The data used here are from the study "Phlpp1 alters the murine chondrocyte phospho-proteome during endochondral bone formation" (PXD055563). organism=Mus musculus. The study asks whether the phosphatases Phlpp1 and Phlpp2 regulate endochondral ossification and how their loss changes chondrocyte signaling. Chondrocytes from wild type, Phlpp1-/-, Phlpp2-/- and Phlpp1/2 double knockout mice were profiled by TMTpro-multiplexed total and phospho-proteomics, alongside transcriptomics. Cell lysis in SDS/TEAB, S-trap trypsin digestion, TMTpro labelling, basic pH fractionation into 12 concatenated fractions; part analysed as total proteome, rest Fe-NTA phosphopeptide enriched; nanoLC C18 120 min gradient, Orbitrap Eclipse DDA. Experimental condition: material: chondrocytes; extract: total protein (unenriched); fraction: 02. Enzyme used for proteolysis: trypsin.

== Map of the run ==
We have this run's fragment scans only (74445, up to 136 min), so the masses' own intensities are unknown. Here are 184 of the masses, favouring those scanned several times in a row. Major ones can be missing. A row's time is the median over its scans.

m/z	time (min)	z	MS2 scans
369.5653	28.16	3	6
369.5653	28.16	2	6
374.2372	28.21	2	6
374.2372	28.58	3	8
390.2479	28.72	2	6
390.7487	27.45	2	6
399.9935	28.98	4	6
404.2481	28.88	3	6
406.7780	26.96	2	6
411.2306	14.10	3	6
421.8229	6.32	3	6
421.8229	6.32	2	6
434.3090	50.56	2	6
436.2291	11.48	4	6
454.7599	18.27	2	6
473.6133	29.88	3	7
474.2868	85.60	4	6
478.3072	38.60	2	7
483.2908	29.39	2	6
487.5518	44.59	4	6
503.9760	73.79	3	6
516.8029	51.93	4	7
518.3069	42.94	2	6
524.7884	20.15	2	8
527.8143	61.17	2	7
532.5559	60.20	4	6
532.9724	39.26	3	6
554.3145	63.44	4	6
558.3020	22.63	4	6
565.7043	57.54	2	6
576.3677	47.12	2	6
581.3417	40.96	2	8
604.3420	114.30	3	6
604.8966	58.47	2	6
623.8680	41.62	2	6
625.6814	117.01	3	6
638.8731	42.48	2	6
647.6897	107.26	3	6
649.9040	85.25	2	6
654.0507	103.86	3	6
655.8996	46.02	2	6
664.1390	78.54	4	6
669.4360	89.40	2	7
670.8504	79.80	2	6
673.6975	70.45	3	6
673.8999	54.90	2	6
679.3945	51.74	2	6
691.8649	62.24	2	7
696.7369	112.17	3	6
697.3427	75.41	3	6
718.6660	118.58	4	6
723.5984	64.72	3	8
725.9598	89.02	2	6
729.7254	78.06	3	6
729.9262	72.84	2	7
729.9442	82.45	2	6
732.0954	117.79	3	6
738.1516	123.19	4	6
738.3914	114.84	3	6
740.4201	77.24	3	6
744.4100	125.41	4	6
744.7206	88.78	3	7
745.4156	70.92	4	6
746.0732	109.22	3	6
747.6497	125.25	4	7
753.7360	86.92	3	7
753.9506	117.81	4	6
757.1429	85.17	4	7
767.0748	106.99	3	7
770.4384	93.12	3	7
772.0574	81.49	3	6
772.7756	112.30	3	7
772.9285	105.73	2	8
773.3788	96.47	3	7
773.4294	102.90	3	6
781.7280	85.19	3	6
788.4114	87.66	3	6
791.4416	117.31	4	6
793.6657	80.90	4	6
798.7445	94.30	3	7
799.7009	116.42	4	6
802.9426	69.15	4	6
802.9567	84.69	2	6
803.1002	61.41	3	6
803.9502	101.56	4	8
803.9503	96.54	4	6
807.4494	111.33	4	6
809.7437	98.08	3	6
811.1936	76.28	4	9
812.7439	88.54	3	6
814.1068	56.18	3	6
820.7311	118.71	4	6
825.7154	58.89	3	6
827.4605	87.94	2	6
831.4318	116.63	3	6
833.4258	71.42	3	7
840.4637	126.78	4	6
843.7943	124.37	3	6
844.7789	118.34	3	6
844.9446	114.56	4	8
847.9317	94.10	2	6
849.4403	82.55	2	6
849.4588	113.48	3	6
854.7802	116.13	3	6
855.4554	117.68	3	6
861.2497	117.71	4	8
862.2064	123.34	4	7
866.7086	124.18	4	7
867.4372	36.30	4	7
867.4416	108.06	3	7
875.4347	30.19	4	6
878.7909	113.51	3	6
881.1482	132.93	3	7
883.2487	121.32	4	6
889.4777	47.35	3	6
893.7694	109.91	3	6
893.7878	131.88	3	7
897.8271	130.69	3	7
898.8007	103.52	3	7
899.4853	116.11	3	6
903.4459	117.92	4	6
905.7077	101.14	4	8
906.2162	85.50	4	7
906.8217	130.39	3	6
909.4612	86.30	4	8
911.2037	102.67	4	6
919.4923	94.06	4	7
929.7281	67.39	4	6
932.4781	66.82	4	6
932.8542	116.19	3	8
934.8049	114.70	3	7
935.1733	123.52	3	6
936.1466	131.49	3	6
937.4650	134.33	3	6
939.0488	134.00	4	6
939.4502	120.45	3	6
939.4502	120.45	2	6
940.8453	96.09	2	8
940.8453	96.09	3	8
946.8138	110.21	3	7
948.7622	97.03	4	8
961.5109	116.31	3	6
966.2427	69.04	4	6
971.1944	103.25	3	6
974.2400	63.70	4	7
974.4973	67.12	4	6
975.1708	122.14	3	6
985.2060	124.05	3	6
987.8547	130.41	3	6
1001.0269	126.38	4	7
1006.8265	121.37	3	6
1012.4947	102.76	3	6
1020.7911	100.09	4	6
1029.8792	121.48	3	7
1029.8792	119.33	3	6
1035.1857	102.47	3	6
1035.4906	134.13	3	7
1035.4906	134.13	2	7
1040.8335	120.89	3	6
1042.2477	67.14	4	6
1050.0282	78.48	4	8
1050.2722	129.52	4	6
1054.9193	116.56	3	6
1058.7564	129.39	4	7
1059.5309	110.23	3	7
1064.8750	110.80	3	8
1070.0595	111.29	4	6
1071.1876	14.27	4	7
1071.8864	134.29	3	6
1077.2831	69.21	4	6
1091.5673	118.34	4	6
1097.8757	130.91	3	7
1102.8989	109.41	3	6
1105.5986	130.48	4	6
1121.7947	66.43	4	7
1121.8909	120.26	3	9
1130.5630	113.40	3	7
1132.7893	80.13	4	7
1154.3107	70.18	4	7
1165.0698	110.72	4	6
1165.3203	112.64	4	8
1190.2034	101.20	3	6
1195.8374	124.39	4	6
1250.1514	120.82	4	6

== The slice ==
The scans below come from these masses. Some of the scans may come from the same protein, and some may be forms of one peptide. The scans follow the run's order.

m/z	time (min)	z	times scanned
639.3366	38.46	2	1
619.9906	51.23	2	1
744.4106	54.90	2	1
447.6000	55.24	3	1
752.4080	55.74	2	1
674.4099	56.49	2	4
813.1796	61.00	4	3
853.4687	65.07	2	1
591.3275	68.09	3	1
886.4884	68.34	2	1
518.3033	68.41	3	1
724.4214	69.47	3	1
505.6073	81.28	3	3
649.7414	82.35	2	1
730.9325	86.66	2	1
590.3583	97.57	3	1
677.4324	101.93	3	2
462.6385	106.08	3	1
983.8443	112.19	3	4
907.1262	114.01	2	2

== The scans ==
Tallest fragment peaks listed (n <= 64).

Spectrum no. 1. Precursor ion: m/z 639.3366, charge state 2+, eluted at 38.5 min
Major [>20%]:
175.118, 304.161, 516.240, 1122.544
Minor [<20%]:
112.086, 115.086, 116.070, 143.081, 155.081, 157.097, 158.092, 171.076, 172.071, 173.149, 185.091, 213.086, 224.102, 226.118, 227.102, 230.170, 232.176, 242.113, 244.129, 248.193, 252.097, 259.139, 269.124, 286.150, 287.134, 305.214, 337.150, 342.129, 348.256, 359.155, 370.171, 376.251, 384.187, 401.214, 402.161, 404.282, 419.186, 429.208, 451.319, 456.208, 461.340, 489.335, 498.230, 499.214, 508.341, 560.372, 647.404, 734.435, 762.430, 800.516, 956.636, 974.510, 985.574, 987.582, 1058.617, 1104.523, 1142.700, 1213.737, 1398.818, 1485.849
Possible peptides:
* (tmtpro)-AIASDPDER [99%]
Ion assignments: R-NH3 immonium = 112.086, y1-NH3+ = 158.092, y1+ = 175.118, int(DP-CO) = 185.091, int(DP) = 213.086, y2-H2O+ = 286.150, y2-NH3+ = 287.134, y2+ = 304.161, intact tag = 305.214, int(PDE) = 342.129, a1+ = 348.256, b1+ = 376.251, y3-NH3+ = 402.161, y3+ = 419.186, a2+ = 461.340, b2+ = 489.335, y4-H2O+ = 498.230, y4-NH3+ = 499.214, y4+ = 516.240, b3+ = 560.372, b4+ = 647.404, a5+ = 734.435, b5+ = 762.430, b7+ = 974.510

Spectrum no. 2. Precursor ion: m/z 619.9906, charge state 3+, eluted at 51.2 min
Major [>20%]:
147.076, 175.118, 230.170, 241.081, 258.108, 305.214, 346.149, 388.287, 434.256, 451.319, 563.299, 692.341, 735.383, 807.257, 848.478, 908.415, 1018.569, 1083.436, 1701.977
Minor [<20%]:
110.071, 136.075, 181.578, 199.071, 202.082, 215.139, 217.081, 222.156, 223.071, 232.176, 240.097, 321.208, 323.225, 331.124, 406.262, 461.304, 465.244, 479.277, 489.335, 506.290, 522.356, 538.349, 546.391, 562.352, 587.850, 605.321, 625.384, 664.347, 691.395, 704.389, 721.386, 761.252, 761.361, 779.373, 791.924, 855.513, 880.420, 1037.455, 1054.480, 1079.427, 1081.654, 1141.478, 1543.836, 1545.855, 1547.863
Possible peptides:
* (tmtpro)-EEESEEK(tmtpro)LEQ [99%]
Ion assignments: y1+ = 147.076, y2-H2O+ = 258.108, intact tag = 305.214, a1+ = 406.262, b1+ = 434.256, b2+ = 563.299, a3+ = 664.347, int(EEK(tmtpro)) = 691.395, b3+ = 692.341, b7++ = 735.383, b4-H2O+ = 761.361, b4+ = 779.373, b8++ = 791.924, a5+ = 880.420, b5+ = 908.415, b6+ = 1037.455

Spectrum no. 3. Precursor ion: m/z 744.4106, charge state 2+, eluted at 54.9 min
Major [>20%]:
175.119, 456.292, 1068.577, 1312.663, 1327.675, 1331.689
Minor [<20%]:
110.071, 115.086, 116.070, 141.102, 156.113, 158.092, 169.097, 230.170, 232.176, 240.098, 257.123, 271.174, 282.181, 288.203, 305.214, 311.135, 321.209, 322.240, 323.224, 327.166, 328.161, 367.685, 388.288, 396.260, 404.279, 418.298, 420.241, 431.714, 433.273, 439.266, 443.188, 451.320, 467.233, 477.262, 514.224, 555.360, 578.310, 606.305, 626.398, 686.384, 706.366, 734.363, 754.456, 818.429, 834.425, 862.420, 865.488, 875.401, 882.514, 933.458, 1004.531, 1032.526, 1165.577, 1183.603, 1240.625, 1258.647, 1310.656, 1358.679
Possible peptides:
* (tmtpro)-N(deam)GEQQAVPALR [99%]
Ion assignments: int(PA-CO) = 141.102, y1-NH3+ = 158.092, int(PA) = 169.097, y1+ = 175.119, int(QQ) = 257.123, y2-NH3+ = 271.174, int(PAL) = 282.181, y2+ = 288.203, intact tag = 305.214, int(QQA) = 328.161, b1+ = 420.241, y4-NH3+ = 439.266, int(GEQQ) = 443.188, y4+ = 456.292, b2+ = 477.262, y5+ = 555.360, a3+ = 578.310, b3+ = 606.305, y6+ = 626.398, a4+ = 706.366, b4+ = 734.363, y7+ = 754.456, a5+ = 834.425, b5+ = 862.420, y8-NH3+ = 865.488, y8+ = 882.514, b6+ = 933.458, a7+ = 1004.531, b7+ = 1032.526, y10+ = 1068.577

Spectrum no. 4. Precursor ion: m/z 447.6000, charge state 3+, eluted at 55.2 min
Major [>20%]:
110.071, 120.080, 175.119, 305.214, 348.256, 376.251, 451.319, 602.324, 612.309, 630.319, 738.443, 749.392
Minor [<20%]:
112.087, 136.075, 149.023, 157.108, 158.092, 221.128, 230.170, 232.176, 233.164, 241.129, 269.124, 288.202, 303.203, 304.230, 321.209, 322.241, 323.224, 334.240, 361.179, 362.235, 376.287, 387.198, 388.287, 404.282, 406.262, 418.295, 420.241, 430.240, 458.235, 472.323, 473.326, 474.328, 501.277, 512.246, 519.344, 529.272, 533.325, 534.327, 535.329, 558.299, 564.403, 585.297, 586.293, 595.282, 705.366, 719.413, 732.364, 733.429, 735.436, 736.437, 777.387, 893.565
Possible peptides:
* RETAATFLK(tmtpro) [99%]
Ion assignments: R-NH3 immonium = 112.087, F immonium = 120.080, b2-NH3+ = 269.124, intact tag = 305.214, b3+ = 387.198, a4+ = 430.240, y1+ = 451.319, b4+ = 458.235, a5+ = 501.277, b5-NH3+ = 512.246, b5+ = 529.272, y2+ = 564.403, a6+ = 602.324, b6-H2O+ = 612.309, b6+ = 630.319, a7+ = 749.392, b7+ = 777.387

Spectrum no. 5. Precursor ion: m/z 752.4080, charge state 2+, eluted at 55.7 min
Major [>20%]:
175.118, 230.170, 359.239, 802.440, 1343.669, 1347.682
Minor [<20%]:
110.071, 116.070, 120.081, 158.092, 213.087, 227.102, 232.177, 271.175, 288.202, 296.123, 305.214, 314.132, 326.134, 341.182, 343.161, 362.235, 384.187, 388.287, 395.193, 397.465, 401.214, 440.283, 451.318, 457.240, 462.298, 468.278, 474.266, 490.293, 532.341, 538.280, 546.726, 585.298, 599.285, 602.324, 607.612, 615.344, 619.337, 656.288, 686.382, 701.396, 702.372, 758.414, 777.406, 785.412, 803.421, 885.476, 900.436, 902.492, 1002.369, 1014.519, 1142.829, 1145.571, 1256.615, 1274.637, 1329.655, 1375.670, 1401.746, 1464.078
Possible peptides:
* (tmtpro)-GQPDTVQDALR [99%]
Ion assignments: y1-NH3+ = 158.092, y1+ = 175.118, int(PD) = 213.087, y2-NH3+ = 271.175, y2+ = 288.202, int(PDT-H2O) = 296.123, intact tag = 305.214, int(PDT) = 314.132, int(VQD) = 343.161, y3+ = 359.239, b1+ = 362.235, y4-NH3+ = 457.240, a2+ = 462.298, y4+ = 474.266, b2+ = 490.293, y5-NH3+ = 585.298, y5+ = 602.324, int(PDTVQD) = 656.288, y6+ = 701.396, b4+ = 702.372, b5-H2O+ = 785.412, y7+ = 802.440, b5+ = 803.421, y8-NH3+ = 900.436, b6+ = 902.492, y9+ = 1014.519, b8+ = 1145.571

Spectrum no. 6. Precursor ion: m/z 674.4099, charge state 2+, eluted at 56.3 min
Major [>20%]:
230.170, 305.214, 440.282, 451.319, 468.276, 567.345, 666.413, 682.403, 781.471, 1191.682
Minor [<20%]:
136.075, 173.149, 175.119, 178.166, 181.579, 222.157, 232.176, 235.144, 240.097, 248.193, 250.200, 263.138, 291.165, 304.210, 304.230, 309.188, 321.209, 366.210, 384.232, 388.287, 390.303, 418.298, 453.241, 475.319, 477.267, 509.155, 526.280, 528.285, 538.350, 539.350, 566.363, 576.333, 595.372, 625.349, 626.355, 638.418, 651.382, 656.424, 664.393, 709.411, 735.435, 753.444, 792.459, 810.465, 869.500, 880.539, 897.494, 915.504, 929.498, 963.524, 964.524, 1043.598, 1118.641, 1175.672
Possible peptides:
* (tmtpro)-YVVSGSK(tmtpro) [99%]
Ion assignments: Y immonium = 136.075, intact tag = 305.214, a1+ = 440.282, y1+ = 451.319, b1+ = 468.276, y2+ = 538.350, a2+ = 539.350, b2+ = 567.345, y3+ = 595.372, a3+ = 638.418, y4-H2O+ = 664.393, b3+ = 666.413, y4+ = 682.403, b4-H2O+ = 735.435, b4+ = 753.444, y5+ = 781.471, b5-H2O+ = 792.459, b5+ = 810.465, a6+ = 869.500, y6+ = 880.539, b6+ = 897.494

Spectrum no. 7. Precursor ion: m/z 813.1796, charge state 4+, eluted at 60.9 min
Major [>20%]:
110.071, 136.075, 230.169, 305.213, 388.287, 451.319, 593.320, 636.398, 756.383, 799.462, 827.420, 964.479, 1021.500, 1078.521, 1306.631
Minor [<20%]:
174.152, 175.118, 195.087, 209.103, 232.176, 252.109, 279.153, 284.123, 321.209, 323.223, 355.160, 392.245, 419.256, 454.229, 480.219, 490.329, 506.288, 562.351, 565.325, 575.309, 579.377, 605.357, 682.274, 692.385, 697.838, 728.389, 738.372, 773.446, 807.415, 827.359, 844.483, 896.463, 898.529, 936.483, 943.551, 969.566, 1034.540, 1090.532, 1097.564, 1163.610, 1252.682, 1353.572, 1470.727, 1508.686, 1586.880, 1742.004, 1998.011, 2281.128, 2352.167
Possible peptides:
* (tmtpro)-NSSYAHGGLDSN(deam)GK(tmtpro)PADAVYGQK(tmtpro) [98%]
Ion assignments: H immonium = 110.071, Y immonium = 136.075, int(HG) = 195.087, int(AH) = 209.103, int(HGG) = 252.109, int(PAD) = 284.123, intact tag = 305.213, int(PADA) = 355.160, b1+ = 419.256, y1+ = 451.319, int(PADAV) = 454.229, int(GK(tmtpro)) = 490.329, b2+ = 506.288, y2-NH3+ = 562.351, a3+ = 565.325, b3-H2O+ = 575.309, y2+ = 579.377, b3+ = 593.320, int(N(deam)GK(tmtpro)) = 605.357, y3+ = 636.398, int(SN(deam)GK(tmtpro)) = 692.385, a4+ = 728.389, b4-H2O+ = 738.372, b4+ = 756.383, y4+ = 799.462, b5+ = 827.420, y5+ = 898.529, a6+ = 936.483, b6+ = 964.479, y6+ = 969.566, b7+ = 1021.500, b8+ = 1078.521, y9+ = 1252.682, b10+ = 1306.631, b12+ = 1508.686, y11+ = 1742.004, b14+ = 1998.011, b17+ = 2281.128, b18+ = 2352.167

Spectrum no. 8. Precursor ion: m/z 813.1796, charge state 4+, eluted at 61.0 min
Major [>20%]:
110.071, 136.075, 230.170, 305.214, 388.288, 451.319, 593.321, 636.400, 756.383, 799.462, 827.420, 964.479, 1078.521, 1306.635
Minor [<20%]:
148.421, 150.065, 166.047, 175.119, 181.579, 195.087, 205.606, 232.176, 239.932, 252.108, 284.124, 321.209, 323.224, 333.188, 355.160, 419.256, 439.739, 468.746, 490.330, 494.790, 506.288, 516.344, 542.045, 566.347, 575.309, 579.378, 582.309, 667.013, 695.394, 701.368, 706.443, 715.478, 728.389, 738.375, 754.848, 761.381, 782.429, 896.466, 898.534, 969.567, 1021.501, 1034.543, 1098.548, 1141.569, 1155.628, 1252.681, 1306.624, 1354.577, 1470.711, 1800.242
The same precursor as scan 7 and at about the same time. The peaks in common include that scan's b10+, y1+, y2+, y3+, y4+, y5+, y6+ and y9+.
Possible peptides:
* (tmtpro)-NSSYAHGGLDSN(deam)GK(tmtpro)PADAVYGQK(tmtpro) [90%]
Ion assignments: H immonium = 110.071, Y immonium = 136.075, int(HG) = 195.087, int(HGG) = 252.108, int(PAD) = 284.124, intact tag = 305.214, int(PADA) = 355.160, b1+ = 419.256, y1+ = 451.319, int(GK(tmtpro)) = 490.330, b2+ = 506.288, b3-H2O+ = 575.309, y2+ = 579.378, b3+ = 593.321, y3+ = 636.400, a4+ = 728.389, b4-H2O+ = 738.375, b12++ = 754.848, b4+ = 756.383, y4-NH3+ = 782.429, y4+ = 799.462, b5+ = 827.420, y5+ = 898.534, b6+ = 964.479, y6+ = 969.567, b7+ = 1021.501, b8+ = 1078.521, y8+ = 1155.628, y9+ = 1252.681, b10+ = 1306.635

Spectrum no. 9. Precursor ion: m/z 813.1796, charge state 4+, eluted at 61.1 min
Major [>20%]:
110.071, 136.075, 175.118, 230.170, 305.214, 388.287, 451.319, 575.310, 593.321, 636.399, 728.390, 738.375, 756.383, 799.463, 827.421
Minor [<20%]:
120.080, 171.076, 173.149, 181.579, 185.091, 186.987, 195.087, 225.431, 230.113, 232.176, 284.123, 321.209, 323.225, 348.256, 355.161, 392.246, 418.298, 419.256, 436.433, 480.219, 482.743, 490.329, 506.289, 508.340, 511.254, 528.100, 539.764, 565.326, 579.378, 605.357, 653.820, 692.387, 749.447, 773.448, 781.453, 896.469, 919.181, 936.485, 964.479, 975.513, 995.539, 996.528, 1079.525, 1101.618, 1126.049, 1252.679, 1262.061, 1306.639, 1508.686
The same precursor as scan 7 and at about the same time. Recurring here: that scan's b6+, b10+, b12+, y1+, y2+, y3+, y4+ and y9+.
Possible peptides:
* (tmtpro)-NSSYAHGGLDSN(deam)GK(tmtpro)PADAVYGQK(tmtpro) [90%]
Ion assignments: H immonium = 110.071, Y immonium = 136.075, int(HG) = 195.087, int(PAD) = 284.123, intact tag = 305.214, int(PADA) = 355.161, b1+ = 419.256, y1+ = 451.319, b6++ = 482.743, int(GK(tmtpro)) = 490.329, b2+ = 506.289, b7++ = 511.254, b8++ = 539.764, a3+ = 565.326, b3-H2O+ = 575.310, y2+ = 579.378, b3+ = 593.321, int(N(deam)GK(tmtpro)) = 605.357, y3+ = 636.399, b10++ = 653.820, int(SN(deam)GK(tmtpro)) = 692.387, a4+ = 728.390, b4-H2O+ = 738.375, b4+ = 756.383, y4-H2O+ = 781.453, y4+ = 799.463, b5+ = 827.421, a6+ = 936.485, b6+ = 964.479, y9+ = 1252.679, b10+ = 1306.639, b12+ = 1508.686

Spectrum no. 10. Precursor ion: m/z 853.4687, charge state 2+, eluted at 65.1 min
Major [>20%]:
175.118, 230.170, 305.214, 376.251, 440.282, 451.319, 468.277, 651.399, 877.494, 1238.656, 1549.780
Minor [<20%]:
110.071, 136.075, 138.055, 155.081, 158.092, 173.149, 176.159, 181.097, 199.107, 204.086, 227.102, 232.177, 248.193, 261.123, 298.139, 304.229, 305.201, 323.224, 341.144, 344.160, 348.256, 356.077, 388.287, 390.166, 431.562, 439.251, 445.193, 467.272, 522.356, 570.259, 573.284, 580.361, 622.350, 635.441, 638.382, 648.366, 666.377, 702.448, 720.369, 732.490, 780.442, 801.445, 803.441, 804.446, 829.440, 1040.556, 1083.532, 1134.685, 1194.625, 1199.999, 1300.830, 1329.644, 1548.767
Possible peptides:
* (tmtpro)-YPTYPEAEK(tmtpro) [99%]
Ion assignments: Y immonium = 136.075, int(PT-H2O) = 181.097, int(PT) = 199.107, int(PE) = 227.102, int(YP) = 261.123, int(PEA) = 298.139, intact tag = 305.214, int(YPE) = 390.166, y5++ = 439.251, a1+ = 440.282, y1+ = 451.319, b1+ = 468.277, y2+ = 580.361, a3+ = 638.382, b3-H2O+ = 648.366, y3+ = 651.399, b3+ = 666.377, y4+ = 780.442, a4+ = 801.445, b4+ = 829.440, y5+ = 877.494, y6+ = 1040.556, y8+ = 1238.656

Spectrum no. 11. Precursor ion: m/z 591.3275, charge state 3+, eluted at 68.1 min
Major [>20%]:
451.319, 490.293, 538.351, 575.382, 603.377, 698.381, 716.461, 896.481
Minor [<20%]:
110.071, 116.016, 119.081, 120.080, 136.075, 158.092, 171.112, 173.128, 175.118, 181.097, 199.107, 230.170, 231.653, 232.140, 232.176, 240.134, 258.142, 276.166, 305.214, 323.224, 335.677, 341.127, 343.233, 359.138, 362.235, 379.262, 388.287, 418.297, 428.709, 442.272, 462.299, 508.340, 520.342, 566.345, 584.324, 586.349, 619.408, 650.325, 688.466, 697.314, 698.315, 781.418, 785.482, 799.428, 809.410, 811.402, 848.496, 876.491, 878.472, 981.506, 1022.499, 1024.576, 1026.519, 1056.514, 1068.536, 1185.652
Possible peptides:
* (tmtpro)-GQLLC(cam)PTC(cam)SK(tmtpro) [99%]
Ion assignments: int(PT-CO) = 171.112, int(PT-H2O) = 181.097, int(PT) = 199.107, intact tag = 305.214, int(C(cam)PT-H2O) = 341.127, int(C(cam)PT) = 359.138, b1+ = 362.235, y1+ = 451.319, a2+ = 462.299, b2+ = 490.293, y2-H2O+ = 520.342, y2+ = 538.351, a3+ = 575.382, b3-NH3+ = 586.349, b3+ = 603.377, a4+ = 688.466, y3+ = 698.381, b4+ = 716.461, y4-H2O+ = 781.418, y4+ = 799.428, a5+ = 848.496, b5+ = 876.491, y5-H2O+ = 878.472, y5+ = 896.481, y6+ = 1056.514

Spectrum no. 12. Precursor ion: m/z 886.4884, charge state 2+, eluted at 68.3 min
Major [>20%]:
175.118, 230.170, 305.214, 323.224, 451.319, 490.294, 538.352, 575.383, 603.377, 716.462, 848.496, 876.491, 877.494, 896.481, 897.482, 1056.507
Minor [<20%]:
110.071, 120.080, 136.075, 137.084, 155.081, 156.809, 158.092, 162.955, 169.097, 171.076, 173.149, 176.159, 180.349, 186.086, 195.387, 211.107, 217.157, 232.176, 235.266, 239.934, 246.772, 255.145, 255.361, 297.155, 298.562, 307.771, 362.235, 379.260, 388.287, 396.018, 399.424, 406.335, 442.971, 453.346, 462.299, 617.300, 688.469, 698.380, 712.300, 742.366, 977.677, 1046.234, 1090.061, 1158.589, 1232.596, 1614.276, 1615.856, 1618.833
The same neutral mass as scan 11, in a different charge state and at about the same time. Recurring here: scan 11's b3+, b4+, b5+, y1+, y2+, y3+, y5+ and y6+.
Possible peptides:
* (tmtpro)-GQLLC(cam)PTC(cam)SK(tmtpro) [99%]
Ion assignments: intact tag = 305.214, b1+ = 362.235, y1+ = 451.319, a2+ = 462.299, b2+ = 490.294, y2+ = 538.352, a3+ = 575.383, b3+ = 603.377, a4+ = 688.469, y3+ = 698.380, b4+ = 716.462, a5+ = 848.496, b5+ = 876.491, y5+ = 896.481, y5+ M+1 = 897.482, y6+ = 1056.507

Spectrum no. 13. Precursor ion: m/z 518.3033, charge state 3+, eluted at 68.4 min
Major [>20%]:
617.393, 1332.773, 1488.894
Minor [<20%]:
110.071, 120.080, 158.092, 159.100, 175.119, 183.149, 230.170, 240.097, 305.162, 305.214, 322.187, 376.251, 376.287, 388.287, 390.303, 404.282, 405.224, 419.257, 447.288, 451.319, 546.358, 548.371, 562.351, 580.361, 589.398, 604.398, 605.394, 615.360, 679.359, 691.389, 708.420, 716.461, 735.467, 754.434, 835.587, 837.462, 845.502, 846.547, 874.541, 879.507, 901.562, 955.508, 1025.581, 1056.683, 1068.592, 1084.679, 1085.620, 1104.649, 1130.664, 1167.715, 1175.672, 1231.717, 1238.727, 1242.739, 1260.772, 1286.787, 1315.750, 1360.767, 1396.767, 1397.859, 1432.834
Possible peptides:
* (tmtpro)-VLSNRPIM(ox)FR [90%]
Ion assignments: F immonium = 120.080, y1-NH3+ = 158.092, y1+ = 175.119, y2-NH3+ = 305.162, intact tag = 305.214, y2+ = 322.187, a1+ = 376.287, b1+ = 404.282, y3-CH4SO+ = 405.224, b3+ = 604.398, y5-CH4SO+ = 615.360, y5+ = 679.359, a5+ = 846.547, b5+ = 874.541, a7+ = 1056.683, b7+ = 1084.679, y9-CH4SO+ = 1085.620, b8-CH4SO+ = 1167.715, b8+ = 1231.717, b9-H2O+ = 1360.767

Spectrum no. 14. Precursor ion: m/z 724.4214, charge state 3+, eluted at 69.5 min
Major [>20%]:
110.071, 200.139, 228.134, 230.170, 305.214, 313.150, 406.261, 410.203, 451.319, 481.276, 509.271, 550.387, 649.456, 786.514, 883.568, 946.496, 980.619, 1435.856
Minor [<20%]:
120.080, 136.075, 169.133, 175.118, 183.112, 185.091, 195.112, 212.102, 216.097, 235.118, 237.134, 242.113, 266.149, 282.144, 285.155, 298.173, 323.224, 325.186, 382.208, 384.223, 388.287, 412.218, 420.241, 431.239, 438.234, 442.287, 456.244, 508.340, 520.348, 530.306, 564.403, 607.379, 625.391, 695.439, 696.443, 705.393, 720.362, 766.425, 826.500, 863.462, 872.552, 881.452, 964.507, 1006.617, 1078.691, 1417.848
Possible peptides:
* NLPPSGAVPVTGTPPHVVK(tmtpro) [99%]
Ion assignments: H immonium = 110.071, int(PS) = 185.091, int(PP) = 195.112, a2+ = 200.139, int(SGA) = 216.097, b2+ = 228.134, int(PH) = 235.118, int(HV) = 237.134, int(PSG) = 242.113, int(PPS) = 282.144, intact tag = 305.214, int(PSGA) = 313.150, b3+ = 325.186, int(PPSGA) = 410.203, int(PSGAV) = 412.218, int(PPHV) = 431.239, y5++ = 442.287, y1+ = 451.319, int(PVTGT) = 456.244, a5+ = 481.276, b5+ = 509.271, int(PPHVV) = 530.306, y2+ = 550.387, y3+ = 649.456, y4+ = 786.514, y5+ = 883.568, y6+ = 980.619, y11-H2O+ = 1417.848, y11+ = 1435.856

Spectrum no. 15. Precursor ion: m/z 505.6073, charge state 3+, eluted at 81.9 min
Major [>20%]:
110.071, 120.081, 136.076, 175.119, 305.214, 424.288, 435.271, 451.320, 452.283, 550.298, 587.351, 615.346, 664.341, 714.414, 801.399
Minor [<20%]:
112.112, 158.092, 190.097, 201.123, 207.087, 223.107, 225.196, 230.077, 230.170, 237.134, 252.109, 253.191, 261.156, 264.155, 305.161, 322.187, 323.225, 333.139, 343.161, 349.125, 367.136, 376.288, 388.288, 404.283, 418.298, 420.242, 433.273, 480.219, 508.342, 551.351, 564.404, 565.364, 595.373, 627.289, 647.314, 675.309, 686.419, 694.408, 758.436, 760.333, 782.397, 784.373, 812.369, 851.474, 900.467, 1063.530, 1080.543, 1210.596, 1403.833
Possible peptides:
* (tmtpro)-FYVHNDIFR [99%]
Ion assignments: H immonium = 110.071, F immonium = 120.081, Y immonium = 136.076, y1-NH3+ = 158.092, y1+ = 175.119, int(ND) = 230.077, int(VH) = 237.134, int(HN) = 252.109, y2-NH3+ = 305.161, intact tag = 305.214, y2+ = 322.187, int(NDI) = 343.161, int(HND) = 367.136, a1+ = 424.288, y3+ = 435.271, b1+ = 452.283, int(HNDI) = 480.219, y4+ = 550.298, a2+ = 587.351, b2+ = 615.346, y5-NH3+ = 647.314, y5+ = 664.341, a3+ = 686.419, b3+ = 714.414, y6-NH3+ = 784.373, y6+ = 801.399, b4+ = 851.474, y7+ = 900.467, y8+ = 1063.530, b6+ = 1080.543

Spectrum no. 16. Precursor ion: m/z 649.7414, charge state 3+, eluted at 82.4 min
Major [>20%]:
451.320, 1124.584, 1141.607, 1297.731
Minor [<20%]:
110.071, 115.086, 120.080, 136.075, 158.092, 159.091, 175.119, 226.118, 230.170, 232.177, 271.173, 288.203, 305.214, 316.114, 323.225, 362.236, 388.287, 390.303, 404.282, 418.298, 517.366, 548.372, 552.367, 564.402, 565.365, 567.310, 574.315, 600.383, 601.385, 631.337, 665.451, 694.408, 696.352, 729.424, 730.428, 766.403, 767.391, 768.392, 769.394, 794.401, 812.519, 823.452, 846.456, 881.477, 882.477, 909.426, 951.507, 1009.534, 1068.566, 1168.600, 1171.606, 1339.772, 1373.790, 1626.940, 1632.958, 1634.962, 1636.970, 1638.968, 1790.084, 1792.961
Possible peptides:
* (tmtpro)-LFEEQLK(tmtpro)K(tmtpro) [90%]
Ion assignments: F immonium = 120.080, intact tag = 305.214, a1+ = 390.303, b1+ = 418.298, y1+ = 451.320, b2+ = 565.365, b3+ = 694.408, b4+ = 823.452, b5+ = 951.507
Probable co-eluting peptide: (tmtpro)-FDEAIQLR (2+), giving y1+ = 175.119, y2+ = 288.203, b2+ = 567.310, y5+ = 600.383, b3+ = 696.352, y6+ = 729.424, b4+ = 767.391

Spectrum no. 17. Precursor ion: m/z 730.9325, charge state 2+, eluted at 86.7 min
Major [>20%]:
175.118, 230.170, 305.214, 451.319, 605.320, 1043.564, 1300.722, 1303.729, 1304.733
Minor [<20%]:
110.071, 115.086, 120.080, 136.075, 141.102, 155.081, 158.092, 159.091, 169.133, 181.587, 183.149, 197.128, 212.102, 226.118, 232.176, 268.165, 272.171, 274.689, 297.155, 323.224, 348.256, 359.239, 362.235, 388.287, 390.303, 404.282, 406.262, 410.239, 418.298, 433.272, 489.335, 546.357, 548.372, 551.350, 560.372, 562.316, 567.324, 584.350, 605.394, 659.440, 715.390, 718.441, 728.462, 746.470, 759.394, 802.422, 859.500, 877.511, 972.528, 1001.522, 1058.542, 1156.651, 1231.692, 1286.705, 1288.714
Possible peptides:
* (tmtpro)-IAAVSMPQALR [99%]
Ion assignments: y1-NH3+ = 158.092, y1+ = 175.118, int(PQA) = 297.155, intact tag = 305.214, y3+ = 359.239, a1+ = 390.303, int(PQAL) = 410.239, b1+ = 418.298, b2+ = 489.335, b3+ = 560.372, y5-NH3+ = 567.324, y5+ = 584.350, b4+ = 659.440, y6+ = 715.390, b5-H2O+ = 728.462, b5+ = 746.470, y7+ = 802.422, b6-H2O+ = 859.500, b6+ = 877.511, y9+ = 972.528, y10+ = 1043.564

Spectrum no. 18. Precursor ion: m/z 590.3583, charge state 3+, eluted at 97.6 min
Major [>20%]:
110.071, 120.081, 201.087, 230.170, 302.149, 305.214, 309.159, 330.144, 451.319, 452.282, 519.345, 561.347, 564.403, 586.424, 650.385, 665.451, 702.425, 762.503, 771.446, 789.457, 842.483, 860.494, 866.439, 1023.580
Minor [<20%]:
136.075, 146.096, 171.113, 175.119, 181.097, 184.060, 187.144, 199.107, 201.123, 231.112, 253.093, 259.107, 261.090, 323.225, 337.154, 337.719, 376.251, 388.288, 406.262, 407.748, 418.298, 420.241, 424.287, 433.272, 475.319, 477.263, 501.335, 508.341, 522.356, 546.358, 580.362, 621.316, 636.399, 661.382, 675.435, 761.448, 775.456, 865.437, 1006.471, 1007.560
Possible peptides:
* (tmtpro)-FHISAFPTLK(tmtpro) [99%]
Ion assignments: H immonium = 110.071, F immonium = 120.081, int(PT-CO) = 171.113, int(PT-H2O) = 181.097, int(PT) = 199.107, int(IS) = 201.123, intact tag = 305.214, a1+ = 424.287, y1+ = 451.319, b1+ = 452.282, a2+ = 561.347, y2+ = 564.403, y9-H2O++ = 650.385, y3+ = 665.451, b3+ = 702.425, y4+ = 762.503, b4-H2O+ = 771.446, b4+ = 789.457, b5-H2O+ = 842.483, b5+ = 860.494, b6+ = 1007.560

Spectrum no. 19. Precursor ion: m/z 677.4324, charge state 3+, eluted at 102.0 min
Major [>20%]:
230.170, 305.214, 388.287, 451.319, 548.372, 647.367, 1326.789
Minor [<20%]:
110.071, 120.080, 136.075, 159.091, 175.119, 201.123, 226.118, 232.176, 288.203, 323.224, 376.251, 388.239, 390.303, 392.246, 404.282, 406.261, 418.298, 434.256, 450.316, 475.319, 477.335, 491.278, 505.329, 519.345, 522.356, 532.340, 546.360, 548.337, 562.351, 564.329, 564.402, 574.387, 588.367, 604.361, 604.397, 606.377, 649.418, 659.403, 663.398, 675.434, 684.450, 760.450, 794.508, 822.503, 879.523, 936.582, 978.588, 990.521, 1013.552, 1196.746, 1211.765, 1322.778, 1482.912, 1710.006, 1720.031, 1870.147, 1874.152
Possible peptides:
* (tmtpro)-SIVAFLK(tmtpro)DPK(tmtpro) [99%]
Ion assignments: F immonium = 120.080, intact tag = 305.214, b1+ = 392.246, y1+ = 451.319, a2+ = 477.335, b2+ = 505.329, y2+ = 548.372, b3+ = 604.397, y3+ = 663.398, b4+ = 675.434, b7++ = 684.450, a5+ = 794.508, b5+ = 822.503, b8+ = 1482.912

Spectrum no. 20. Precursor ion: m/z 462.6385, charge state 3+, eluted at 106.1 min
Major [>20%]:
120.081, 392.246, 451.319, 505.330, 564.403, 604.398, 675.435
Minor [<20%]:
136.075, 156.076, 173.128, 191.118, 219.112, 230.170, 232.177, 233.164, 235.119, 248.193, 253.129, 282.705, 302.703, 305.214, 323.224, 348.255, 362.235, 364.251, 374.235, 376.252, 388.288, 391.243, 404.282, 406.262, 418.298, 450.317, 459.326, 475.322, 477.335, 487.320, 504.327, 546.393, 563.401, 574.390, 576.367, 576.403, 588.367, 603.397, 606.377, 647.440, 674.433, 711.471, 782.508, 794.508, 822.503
Compared with scan 19, this peptide measures about 644.38 Da lighter. Recurring here: scan 19's b1+, b2+, b3+, b4+, b5+ and y1+.
Possible peptides:
* (tmtpro)-SIVAFLK(tmtpro) [99%]
Ion assignments: F immonium = 120.081, int(AF-CO) = 191.118, int(AF) = 219.112, y2++ = 282.705, intact tag = 305.214, a1+ = 364.251, b1+ = 392.246, y1+ = 451.319, a2+ = 477.335, b2-H2O+ = 487.320, b2+ = 505.330, y2-H2O+ = 546.393, y2+ = 564.403, a3+ = 576.403, b3+ = 604.398, a4+ = 647.440, b4+ = 675.435, y3+ = 711.471, y4+ = 782.508, a5+ = 794.508, b5+ = 822.503

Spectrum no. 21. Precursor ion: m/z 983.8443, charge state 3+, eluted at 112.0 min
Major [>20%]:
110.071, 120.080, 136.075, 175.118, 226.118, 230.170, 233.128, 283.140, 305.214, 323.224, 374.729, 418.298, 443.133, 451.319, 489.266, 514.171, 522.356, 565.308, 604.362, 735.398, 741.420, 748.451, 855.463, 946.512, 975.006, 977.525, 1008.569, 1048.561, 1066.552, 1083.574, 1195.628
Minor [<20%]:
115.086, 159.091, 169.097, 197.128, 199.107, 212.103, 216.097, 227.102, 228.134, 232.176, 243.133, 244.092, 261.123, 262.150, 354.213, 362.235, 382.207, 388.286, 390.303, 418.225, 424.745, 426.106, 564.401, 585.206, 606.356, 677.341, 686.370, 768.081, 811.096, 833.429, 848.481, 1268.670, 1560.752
Possible peptides:
* (tmtpro)-GPFELEAFYSDPQGVPYPEAK(tmtpro) [99%]
Ion assignments: F immonium = 120.080, Y immonium = 136.075, int(PQG) = 283.140, intact tag = 305.214, b1+ = 362.235, y4++ = 374.729, int(PQGV) = 382.207, y1+ = 451.319, y2+ = 522.356, b3+ = 606.356, b4+ = 735.398, y4+ = 748.451, b5+ = 848.481, b6+ = 977.525, y6+ = 1008.569, b7+ = 1048.561, b8+ = 1195.628, b11+ = 1560.752

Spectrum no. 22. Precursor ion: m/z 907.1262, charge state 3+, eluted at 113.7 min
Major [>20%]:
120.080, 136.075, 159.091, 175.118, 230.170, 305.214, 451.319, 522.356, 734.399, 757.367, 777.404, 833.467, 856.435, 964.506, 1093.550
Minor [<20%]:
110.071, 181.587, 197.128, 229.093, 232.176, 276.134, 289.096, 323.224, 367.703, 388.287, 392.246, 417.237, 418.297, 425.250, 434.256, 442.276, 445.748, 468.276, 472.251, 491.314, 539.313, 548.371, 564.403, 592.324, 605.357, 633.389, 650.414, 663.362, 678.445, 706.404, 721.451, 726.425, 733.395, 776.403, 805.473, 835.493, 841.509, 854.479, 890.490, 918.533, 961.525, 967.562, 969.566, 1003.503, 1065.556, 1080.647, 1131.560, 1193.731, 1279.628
Possible peptides:
* (tmtpro)-SVNEVMEWMNNVM(ox)NAQAK(tmtpro) [65%]
* (tmtpro)-SVNEVMEWM(ox)NNVMNAQAK(tmtpro) [25%]
Too few site-determining ions to place the modification firmly.
Ion assignments (first sequence): W immonium = 159.091, intact tag = 305.214, b1+ = 392.246, y1+ = 451.319, b2+ = 491.314, y2+ = 522.356, b3+ = 605.357, y3-NH3+ = 633.389, y3+ = 650.414, a4+ = 706.404, y4+ = 721.451, b4+ = 734.399, a5+ = 805.473, b5+ = 833.467, y5+ = 835.493, y6-CH4SO+ = 918.533, b6+ = 964.506, a7+ = 1065.556, b7+ = 1093.550, b8+ = 1279.628

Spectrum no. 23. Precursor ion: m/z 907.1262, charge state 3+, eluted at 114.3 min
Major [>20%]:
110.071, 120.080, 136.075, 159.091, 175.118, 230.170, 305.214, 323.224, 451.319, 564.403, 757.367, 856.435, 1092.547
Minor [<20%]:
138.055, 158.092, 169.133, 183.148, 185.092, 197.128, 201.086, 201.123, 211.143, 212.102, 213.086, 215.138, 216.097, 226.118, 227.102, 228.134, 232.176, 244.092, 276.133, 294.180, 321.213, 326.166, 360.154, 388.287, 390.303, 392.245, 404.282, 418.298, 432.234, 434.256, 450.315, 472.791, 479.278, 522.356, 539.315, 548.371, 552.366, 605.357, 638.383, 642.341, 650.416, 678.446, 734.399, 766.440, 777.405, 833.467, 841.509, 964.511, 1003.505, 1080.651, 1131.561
Possible peptides:
* (tmtpro)-SVNEVMEWMNNVM(ox)NAQAK(tmtpro) [45%]
* (tmtpro)-SVNEVMEWM(ox)NNVMNAQAK(tmtpro) [15%]
Too few site-determining ions to place the modification firmly.
Ion assignments (first sequence): W immonium = 159.091, intact tag = 305.214, b1+ = 392.245, y1+ = 451.319, y2+ = 522.356, b3+ = 605.357, y3+ = 650.416, b4+ = 734.399, b5+ = 833.467, b6+ = 964.511

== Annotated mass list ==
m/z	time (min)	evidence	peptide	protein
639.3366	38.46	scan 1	(tmtpro)-AIASDPDER	Itga10
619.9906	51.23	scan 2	(tmtpro)-EEESEEK(tmtpro)LEQ	Itga10
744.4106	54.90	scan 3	(tmtpro)-N(deam)GEQQAVPALR	Pdia5
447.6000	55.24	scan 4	RETAATFLK(tmtpro)	Nploc4
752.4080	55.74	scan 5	(tmtpro)-GQPDTVQDALR	Ptpn23
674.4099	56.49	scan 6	(tmtpro)-YVVSGSK(tmtpro)	Pak1ip1
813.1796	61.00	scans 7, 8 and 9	(tmtpro)-NSSYAHGGLDSN(deam)GK(tmtpro)PADAVYGQK(tmtpro)	G3bp1
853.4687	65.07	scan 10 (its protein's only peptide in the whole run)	(tmtpro)-YPTYPEAEK(tmtpro)	Fut8 (rests on one peptide)
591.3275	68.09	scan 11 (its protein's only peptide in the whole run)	(tmtpro)-GQLLC(cam)PTC(cam)SK(tmtpro)	Lmcd1 (rests on one peptide)
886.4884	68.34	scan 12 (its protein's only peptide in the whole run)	(tmtpro)-GQLLC(cam)PTC(cam)SK(tmtpro)	Lmcd1 (rests on one peptide)
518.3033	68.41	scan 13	(tmtpro)-VLSNRPIM(ox)FR	G3bp1
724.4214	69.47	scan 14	NLPPSGAVPVTGTPPHVVK(tmtpro)	G3bp1
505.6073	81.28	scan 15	(tmtpro)-FYVHNDIFR	G3bp1
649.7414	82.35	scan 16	(tmtpro)-LFEEQLK(tmtpro)K(tmtpro)	Ptpn23
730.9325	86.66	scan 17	(tmtpro)-IAAVSMPQALR	Itga10
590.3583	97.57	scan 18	(tmtpro)-FHISAFPTLK(tmtpro)	Pdia5
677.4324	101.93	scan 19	(tmtpro)-SIVAFLK(tmtpro)DPK(tmtpro)	Pdia5
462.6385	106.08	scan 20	(tmtpro)-SIVAFLK(tmtpro)	Pdia5
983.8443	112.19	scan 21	(tmtpro)-GPFELEAFYSDPQGVPYPEAK(tmtpro)	Hsph1
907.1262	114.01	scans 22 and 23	(tmtpro)-SVNEVMEWMNNVM(ox)NAQAK(tmtpro) (site uncertain)	Hsph1

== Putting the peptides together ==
- Scans 1, 2 and 17: 3 peptides of Integrin, alpha 10 (Itga10, E9Q6R1). These scans cover residues 324-332, 599-609 and 1158-1167 of its 1167 residues.
- Scans 3, 18, 19 and 20: 4 peptides of Protein disulfide-isomerase A5 (Pdia5, Q921X9). These scans cover residues 128-137, 345-354 and 358-368 of its 517 residues.
- Scans 5 and 16: 2 peptides of Tyrosine-protein phosphatase non-receptor type 23 (Ptpn23, Q6PB44). These scans cover residues 289-299 and 603-610 of its 1692 residues.
- Scans 7, 8, 9, 13, 14 and 15: 4 peptides of Ras GTPase-activating protein-binding protein 1 (G3bp1, P97855). These scans cover residues 37-59, 124-132, 256-274 and 392-401 of its 465 residues.
- Scans 21 and 22: 2 peptides of Heat shock protein 105 kDa (Hsph1, Q61699). These scans cover residues 438-458 and 755-772 of its 858 residues. Scan 23 may belong here too.